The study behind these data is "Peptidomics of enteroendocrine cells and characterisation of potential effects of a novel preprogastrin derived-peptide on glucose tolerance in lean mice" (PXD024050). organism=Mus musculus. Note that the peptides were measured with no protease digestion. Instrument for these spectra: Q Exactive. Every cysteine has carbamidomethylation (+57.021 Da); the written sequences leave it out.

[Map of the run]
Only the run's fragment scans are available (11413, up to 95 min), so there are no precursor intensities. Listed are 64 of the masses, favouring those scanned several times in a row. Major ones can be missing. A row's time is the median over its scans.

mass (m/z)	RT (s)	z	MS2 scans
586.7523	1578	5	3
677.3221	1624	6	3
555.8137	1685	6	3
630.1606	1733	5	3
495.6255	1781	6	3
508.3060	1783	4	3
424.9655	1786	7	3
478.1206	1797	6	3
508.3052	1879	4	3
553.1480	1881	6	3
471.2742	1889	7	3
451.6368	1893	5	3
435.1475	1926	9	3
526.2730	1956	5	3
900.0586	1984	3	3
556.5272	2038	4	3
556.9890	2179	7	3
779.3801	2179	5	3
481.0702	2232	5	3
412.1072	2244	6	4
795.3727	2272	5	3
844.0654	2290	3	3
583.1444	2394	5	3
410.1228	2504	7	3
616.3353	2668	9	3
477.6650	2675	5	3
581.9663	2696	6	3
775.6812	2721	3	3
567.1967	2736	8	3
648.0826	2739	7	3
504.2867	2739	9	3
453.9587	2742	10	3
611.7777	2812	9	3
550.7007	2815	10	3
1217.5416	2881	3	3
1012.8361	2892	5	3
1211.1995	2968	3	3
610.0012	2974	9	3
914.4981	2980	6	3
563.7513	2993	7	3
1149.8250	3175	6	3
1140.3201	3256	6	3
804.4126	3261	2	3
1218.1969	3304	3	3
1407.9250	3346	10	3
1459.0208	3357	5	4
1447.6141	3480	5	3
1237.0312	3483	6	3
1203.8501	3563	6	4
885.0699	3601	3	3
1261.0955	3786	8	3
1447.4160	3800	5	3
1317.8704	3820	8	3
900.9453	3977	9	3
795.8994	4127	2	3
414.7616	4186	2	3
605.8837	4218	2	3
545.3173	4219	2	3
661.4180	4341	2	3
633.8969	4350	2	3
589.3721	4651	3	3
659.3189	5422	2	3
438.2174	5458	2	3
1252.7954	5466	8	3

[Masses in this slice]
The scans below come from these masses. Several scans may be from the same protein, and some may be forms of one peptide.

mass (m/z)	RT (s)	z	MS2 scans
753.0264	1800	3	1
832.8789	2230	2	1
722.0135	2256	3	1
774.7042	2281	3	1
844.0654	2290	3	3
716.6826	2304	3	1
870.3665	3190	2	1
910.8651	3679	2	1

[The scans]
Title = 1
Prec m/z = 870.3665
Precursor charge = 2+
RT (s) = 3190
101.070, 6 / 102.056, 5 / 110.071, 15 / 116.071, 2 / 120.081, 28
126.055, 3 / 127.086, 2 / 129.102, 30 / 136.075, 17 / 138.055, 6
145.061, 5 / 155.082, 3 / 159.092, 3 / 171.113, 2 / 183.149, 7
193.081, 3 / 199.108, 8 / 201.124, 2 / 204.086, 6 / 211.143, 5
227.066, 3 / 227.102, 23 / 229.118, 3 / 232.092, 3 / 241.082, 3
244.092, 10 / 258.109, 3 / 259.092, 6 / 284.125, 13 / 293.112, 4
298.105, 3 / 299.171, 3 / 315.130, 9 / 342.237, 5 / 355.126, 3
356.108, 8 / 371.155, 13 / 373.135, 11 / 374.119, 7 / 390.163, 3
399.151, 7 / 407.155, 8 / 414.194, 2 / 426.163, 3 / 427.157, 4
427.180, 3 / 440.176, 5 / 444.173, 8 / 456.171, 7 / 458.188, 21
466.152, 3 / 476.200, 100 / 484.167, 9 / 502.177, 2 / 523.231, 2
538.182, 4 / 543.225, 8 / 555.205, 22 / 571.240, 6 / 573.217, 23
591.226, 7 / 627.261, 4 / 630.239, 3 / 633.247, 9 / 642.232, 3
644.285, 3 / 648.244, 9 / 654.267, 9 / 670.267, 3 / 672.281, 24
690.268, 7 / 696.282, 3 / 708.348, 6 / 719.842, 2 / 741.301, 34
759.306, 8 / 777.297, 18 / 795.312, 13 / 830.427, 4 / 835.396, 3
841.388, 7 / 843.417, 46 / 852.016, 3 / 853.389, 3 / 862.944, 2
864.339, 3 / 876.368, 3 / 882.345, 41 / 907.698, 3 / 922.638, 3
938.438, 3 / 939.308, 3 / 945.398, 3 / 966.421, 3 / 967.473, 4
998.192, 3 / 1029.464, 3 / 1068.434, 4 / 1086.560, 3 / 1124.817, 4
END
Potential peptides:
* EEDQAVSVSFGDPEGSS | near certain
Protein: Alpha-defensin 9 (Defa9, P50707)
Fragment assignments: y2 (193.081), y5 (476.200), y6 (591.226), y7 (648.244), y8 (795.312), y9 (882.345), y11 (1068.434), b2 (259.092), b3 (374.119), b4 (502.177), b5 (573.217), b6 (672.281), b7 (759.306), y3-H2O (232.092), y5-H2O (458.188), y7-H2O (630.239), y8-H2O (777.297), y9-H2O (864.339), b2-H2O (241.082), b3-H2O (356.108), b4-H2O (484.167), b5-H2O (555.205), b6-H2O (654.267), b7-H2O (741.301), a1 (102.056), a6 (644.285), GS internal (145.061), AV internal (171.113), PE-CO internal (199.108), PE internal (227.102), DQ internal (244.092), PEG internal (284.125), QAV internal (299.171), DQA internal (315.130), EDQ-H2O internal (355.126), PEGS internal (371.155), EDQ internal (373.135), GDPE internal (399.151), SFGD internal (407.155), DQAV internal (414.194), EDQA internal (444.173), immonium Q (101.070), immonium F (120.081)

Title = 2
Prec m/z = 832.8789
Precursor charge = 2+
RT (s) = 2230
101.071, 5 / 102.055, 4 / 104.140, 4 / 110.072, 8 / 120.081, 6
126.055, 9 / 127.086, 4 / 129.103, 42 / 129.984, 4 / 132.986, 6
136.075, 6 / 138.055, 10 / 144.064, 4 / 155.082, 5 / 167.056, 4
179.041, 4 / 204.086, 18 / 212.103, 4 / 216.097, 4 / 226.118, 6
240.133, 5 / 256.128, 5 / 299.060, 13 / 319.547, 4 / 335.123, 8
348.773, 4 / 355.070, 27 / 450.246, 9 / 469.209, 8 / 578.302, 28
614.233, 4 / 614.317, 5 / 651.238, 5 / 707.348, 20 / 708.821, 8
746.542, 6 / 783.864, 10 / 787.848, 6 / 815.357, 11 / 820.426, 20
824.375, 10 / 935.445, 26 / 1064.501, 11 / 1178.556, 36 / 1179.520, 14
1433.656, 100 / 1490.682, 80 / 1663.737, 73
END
Potential peptides:
* SSGPGTNEDLEQRQF | near certain
Protein: Gastrin (Gast, P48757)
Fragment assignments: y3 (450.246), y4 (578.302), y5 (707.348), y6 (820.426), y7 (935.445), y8 (1064.501), y9 (1178.556), y12 (1433.656), y13 (1490.682), y12-NH3(2+) (708.821), b6-H2O (469.209), precursor-NH3(2+) (824.375), GP-CO internal (127.086), GP internal (155.082), GPG internal (212.103), TN internal (216.097), PGT internal (256.128), immonium Q (101.071), immonium E (102.055), immonium F (120.081)

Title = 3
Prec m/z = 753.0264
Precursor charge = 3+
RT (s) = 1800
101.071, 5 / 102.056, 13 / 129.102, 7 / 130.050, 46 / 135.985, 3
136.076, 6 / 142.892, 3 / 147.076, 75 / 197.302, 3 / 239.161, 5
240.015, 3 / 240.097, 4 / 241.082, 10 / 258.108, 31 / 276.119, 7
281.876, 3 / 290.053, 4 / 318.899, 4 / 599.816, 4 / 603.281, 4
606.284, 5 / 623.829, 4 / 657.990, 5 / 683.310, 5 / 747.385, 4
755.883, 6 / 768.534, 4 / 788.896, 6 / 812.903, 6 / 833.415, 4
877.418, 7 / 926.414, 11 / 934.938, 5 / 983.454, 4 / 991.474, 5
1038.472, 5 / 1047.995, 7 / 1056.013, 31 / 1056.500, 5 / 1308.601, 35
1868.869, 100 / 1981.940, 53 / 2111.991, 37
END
Potential peptides:
* KPRSQLQDASSGPGTNEDLEQ | very likely
Protein: Gastrin (Gast, P48757)
Fragment assignments: y1 (147.076), y2 (276.119), b11(2+) (599.816), b15(2+) (755.883), b16(2+) (812.903), b17(2+) (877.418), b18 (1868.869), b18(2+) (934.938), b19 (1981.940), b19(2+) (991.474), y1-NH3 (130.050), y2-H2O (258.108), immonium Q (101.071), immonium E (102.056)

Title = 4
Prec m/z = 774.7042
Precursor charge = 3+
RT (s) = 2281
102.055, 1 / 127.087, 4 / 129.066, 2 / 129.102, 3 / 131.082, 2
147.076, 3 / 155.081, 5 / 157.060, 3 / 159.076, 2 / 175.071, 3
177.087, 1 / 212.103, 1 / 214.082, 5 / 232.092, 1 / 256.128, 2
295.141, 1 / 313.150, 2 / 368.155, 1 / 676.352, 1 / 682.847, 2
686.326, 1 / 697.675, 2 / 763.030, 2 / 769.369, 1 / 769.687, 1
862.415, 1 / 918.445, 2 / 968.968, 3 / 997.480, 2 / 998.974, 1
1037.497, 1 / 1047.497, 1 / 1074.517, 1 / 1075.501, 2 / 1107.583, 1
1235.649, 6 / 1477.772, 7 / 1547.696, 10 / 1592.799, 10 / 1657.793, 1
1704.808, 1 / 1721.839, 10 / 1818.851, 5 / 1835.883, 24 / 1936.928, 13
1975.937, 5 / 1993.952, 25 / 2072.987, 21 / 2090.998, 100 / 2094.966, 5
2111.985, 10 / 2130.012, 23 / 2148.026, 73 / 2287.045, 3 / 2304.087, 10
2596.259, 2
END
Relative to scan 2, this peptide measures about 657.35 Da heavier. Moved by the same mass: that scan's y3 to 1107.583 (y10 here), y4 to 1235.649 (y11 here), y6 to 1477.772 (y13 here), y7 to 1592.799 (y14 here), y8 to 1721.839 (y15 here).
Potential peptides:
* SSGPGTNEDLEQRQFNKLGSAS | near certain
Protein: Gastrin (Gast, P48757)
Fragment assignments: y2 (177.087), y10 (1107.583), y11 (1235.649), y12(2+) (682.847), y13 (1477.772), y14 (1592.799), y15 (1721.839), y16 (1835.883), y16(2+) (918.445), y17 (1936.928), y17(2+) (968.968), y18 (1993.952), y18(2+) (997.480), y19 (2090.998), y19(3+) (697.675), y20 (2148.026), y20(2+) (1074.517), b2 (175.071), b3 (232.092), y2-H2O (159.076), y15-NH3 (1704.808), y16-NH3 (1818.851), y18-H2O (1975.937), y19-H2O (2072.987), y19-NH3(2+) (1037.497), y20-H2O (2130.012), b2-H2O (157.060), b3-H2O (214.082), b5-H2O (368.155), a2 (147.076), GP-CO internal (127.087), GP internal (155.081), GPG internal (212.103), PGT internal (256.128), GPGT internal (313.150), immonium E (102.055)

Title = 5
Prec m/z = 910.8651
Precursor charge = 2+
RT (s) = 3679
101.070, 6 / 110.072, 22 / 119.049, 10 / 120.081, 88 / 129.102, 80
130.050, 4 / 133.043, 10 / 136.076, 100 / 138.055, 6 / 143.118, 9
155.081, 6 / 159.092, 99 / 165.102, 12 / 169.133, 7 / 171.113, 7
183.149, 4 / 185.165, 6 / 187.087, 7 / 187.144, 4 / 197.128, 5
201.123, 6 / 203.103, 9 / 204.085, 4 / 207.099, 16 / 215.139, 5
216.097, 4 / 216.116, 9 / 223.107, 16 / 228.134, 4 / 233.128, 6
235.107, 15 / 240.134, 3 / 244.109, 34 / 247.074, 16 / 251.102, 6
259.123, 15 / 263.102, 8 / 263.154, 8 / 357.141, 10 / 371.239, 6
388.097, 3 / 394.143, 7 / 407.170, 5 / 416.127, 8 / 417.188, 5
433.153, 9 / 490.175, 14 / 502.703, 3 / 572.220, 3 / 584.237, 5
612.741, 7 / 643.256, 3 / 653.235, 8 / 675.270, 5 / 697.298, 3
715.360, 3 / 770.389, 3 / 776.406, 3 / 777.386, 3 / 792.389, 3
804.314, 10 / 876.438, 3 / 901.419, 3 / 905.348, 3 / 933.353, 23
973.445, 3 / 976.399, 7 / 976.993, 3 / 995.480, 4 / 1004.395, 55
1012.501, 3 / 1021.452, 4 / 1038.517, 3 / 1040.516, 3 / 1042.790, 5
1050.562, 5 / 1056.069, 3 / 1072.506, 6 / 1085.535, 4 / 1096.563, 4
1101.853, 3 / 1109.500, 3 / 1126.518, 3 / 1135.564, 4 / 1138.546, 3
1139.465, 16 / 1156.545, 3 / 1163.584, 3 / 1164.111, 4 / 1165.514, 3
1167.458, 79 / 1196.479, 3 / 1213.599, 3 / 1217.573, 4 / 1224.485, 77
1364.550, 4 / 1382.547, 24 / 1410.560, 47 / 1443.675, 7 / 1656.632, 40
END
Potential peptides:
* RMEEEEEAYGWMDF-(amid) | near certain
Protein: Gastrin (Gast, P48757)
Fragment assignments: y1 (165.102), b3 (417.188), b5 (675.270), b6 (804.314), b7 (933.353), b8 (1004.395), b8(2+) (502.703), b9 (1167.458), b9(2+) (584.237), b10 (1224.485), b10(2+) (612.741), b11 (1410.560), b13 (1656.632), a8 (976.399), a9 (1139.465), a10 (1196.479), AY internal (235.107), GW internal (244.109), MD internal (247.074), YGW internal (407.170), WMD internal (433.153), GWMD internal (490.175), immonium F (120.081), immonium Y (136.076), immonium W (159.092)

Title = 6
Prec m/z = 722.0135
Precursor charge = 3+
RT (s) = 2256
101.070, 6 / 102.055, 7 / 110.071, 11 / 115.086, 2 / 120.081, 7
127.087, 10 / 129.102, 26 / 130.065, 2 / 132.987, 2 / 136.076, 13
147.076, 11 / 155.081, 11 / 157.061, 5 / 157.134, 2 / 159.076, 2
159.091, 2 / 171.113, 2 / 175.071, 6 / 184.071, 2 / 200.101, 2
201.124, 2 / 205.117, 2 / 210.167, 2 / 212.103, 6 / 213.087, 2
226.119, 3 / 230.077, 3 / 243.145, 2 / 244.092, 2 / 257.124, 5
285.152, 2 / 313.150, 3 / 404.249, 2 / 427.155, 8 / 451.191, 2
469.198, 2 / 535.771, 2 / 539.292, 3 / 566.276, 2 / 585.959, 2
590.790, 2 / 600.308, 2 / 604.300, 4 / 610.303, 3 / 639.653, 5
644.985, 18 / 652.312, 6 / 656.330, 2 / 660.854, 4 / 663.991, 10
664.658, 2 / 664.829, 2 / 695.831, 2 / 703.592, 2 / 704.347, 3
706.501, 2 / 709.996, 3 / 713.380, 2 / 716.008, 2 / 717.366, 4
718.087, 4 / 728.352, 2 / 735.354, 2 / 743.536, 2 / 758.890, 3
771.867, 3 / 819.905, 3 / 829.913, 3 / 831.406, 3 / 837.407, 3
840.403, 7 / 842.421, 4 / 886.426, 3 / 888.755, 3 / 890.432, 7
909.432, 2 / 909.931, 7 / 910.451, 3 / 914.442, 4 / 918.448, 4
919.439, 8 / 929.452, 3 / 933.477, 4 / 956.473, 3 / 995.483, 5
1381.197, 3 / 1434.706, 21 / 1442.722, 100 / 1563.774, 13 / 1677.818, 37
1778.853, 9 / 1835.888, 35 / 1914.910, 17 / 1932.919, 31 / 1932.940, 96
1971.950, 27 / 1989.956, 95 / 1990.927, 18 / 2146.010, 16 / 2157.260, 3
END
Relative to scan 4, this peptide measures about 158.07 Da lighter. Recurring here: that scan's b2. Shifted by that mass, divided by the ion's charge: that scan's y15 to 1563.774 (y13 here), y16 to 1677.818 (y14 here), y17 to 1778.853 (y15 here), y18 to 1835.888 (y16 here), y18(2+) to 918.448 (y16(2+) here).
Potential peptides:
* SSGPGTNEDLEQRQFNKLGS | very likely
Protein: Gastrin (Gast, P48757)
Fragment assignments: y4 (404.249), y9(2+) (539.292), y13 (1563.774), y14 (1677.818), y15 (1778.853), y16 (1835.888), y16(2+) (918.448), y17 (1932.940), y17(3+) (644.985), y18 (1989.956), y18(2+) (995.483), y18(3+) (663.991), b2 (175.071), y16-H2O(2+) (909.432), y16-NH3(2+) (909.931), y17-H2O (1914.910), y18-H2O (1971.950), b2-H2O (157.061), b6-H2O (469.198), a2 (147.076), precursor-H2O(3+) (716.008), GP-CO internal (127.087), GP internal (155.081), GT internal (159.076), LG internal (171.113), GPG internal (212.103), NK internal (243.145), NE internal (244.092), GPGT internal (313.150), immonium Q (101.070), immonium E (102.055), immonium F (120.081)

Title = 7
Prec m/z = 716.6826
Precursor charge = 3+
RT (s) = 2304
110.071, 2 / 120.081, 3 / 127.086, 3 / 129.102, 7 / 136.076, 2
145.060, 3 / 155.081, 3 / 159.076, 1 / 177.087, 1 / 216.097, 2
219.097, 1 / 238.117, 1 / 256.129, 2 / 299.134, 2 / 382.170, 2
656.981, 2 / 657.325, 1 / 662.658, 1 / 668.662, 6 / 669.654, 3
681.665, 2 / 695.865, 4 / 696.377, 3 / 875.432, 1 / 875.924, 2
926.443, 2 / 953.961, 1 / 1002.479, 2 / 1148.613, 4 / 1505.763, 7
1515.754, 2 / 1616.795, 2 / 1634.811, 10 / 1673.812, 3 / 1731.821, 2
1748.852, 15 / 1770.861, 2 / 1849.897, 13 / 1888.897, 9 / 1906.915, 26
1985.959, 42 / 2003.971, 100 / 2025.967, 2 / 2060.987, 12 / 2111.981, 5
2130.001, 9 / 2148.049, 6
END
Potential peptides:
* SGPGTNEDLEQRQFNKLGSA | near certain
Protein: Gastrin (Gast, P48757)
Fragment assignments: y2 (177.087), y10 (1148.613), y13 (1505.763), y14 (1634.811), y15 (1748.852), y16 (1849.897), y17 (1906.915), y17(2+) (953.961), y18 (2003.971), y18(2+) (1002.479), y18(3+) (668.662), y19 (2060.987), b2 (145.060), b4 (299.134), y2-H2O (159.076), y3-H2O (216.097), y14-H2O (1616.795), y15-NH3 (1731.821), y17-H2O (1888.897), y18-H2O (1985.959), b5-H2O (382.170), GP-CO internal (127.086), GP internal (155.081), PGT-H2O internal (238.117), PGT internal (256.129), immonium F (120.081)

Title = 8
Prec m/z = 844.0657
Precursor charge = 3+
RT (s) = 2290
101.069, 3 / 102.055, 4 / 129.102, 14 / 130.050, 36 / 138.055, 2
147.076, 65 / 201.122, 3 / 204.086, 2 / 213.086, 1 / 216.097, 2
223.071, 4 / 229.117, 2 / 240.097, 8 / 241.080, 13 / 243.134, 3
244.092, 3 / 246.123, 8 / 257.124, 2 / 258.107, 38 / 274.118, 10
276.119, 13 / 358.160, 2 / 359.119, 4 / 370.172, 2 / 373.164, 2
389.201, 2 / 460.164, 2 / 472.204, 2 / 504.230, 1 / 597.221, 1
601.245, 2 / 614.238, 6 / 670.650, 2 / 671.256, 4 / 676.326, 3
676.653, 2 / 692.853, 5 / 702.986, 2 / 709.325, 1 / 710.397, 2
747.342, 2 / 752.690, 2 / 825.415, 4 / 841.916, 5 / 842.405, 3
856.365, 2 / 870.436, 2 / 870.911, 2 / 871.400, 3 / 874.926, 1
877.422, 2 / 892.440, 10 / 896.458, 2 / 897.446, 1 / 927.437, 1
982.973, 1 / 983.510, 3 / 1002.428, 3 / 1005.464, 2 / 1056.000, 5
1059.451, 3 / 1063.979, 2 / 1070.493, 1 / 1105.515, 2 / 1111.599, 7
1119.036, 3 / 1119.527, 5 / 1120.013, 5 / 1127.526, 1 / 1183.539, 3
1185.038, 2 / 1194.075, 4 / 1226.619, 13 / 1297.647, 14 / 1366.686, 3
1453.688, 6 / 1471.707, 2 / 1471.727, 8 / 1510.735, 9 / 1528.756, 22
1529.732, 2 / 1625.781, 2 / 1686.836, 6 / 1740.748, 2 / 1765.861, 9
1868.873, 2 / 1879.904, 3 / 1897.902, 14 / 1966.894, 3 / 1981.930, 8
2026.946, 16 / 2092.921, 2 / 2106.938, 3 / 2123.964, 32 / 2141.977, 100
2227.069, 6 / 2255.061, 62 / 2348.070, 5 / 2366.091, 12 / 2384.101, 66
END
Against scan 3, this peptide measures about 273.12 Da heavier. The peaks in common include that scan's y1 and y2. Moved by the same mass, divided by the ion's charge: that scan's b15(2+) to 892.440 (b17(2+) here), b18 to 2141.977 (b20 here), b19 to 2255.061 (b21 here).
Potential peptides:
* SWKPRSQLQDASSGPGTNEDLEQ | near certain
Protein: Gastrin (Gast, P48757)
Fragment assignments: y1 (147.076), y2 (276.119), y3 (389.201), y4 (504.230), y9 (1002.428), y10 (1059.451), b2 (274.118), b9 (1111.599), b10 (1226.619), b11 (1297.647), b12(2+) (692.853), b13 (1471.727), b14 (1528.756), b15 (1625.781), b16(2+) (841.916), b17(2+) (892.440), b18 (1897.902), b19 (2026.946), b20 (2141.977), b21 (2255.061), b22 (2384.101), y1-NH3 (130.050), y2-H2O (258.107), y20-H2O(2+) (1056.000), y21-H2O(2+) (1120.013), b12-H2O (1366.686), b14-H2O (1510.735), b17-H2O (1765.861), b18-H2O (1879.904), b19-NH3(2+) (1005.464), b20-H2O (2123.964), b21-H2O(2+) (1119.036), b21-NH3(2+) (1119.527), b22-H2O (2366.091), b22-H2O(2+) (1183.539), a2 (246.123), a21 (2227.069), DL-CO internal (201.122), SQ internal (216.097), DL internal (229.117), LE internal (243.134), QD internal (244.092), EDL internal (358.160), NED internal (359.119), PGTN internal (370.172), TNED internal (460.164), NEDL internal (472.204), PGTNED internal (614.238), immonium E (102.055)

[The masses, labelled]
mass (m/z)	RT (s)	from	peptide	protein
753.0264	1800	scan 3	KPRSQLQDASSGPGTNEDLEQ	Gast
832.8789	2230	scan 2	SSGPGTNEDLEQRQF	Gast
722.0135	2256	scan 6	SSGPGTNEDLEQRQFNKLGS	Gast
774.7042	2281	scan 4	SSGPGTNEDLEQRQFNKLGSAS	Gast
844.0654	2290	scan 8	SWKPRSQLQDASSGPGTNEDLEQ	Gast
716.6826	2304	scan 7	SGPGTNEDLEQRQFNKLGSA	Gast
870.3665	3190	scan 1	EEDQAVSVSFGDPEGSS	Defa9
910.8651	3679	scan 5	RMEEEEEAYGWMDF-(amid)	Gast

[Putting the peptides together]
- Scans 2, 3, 4, 5, 6, 7 and 8: 7 peptides of Gastrin (Gast, P48757). These scans cover residues 22-54 and 79-92 of its 101 residues.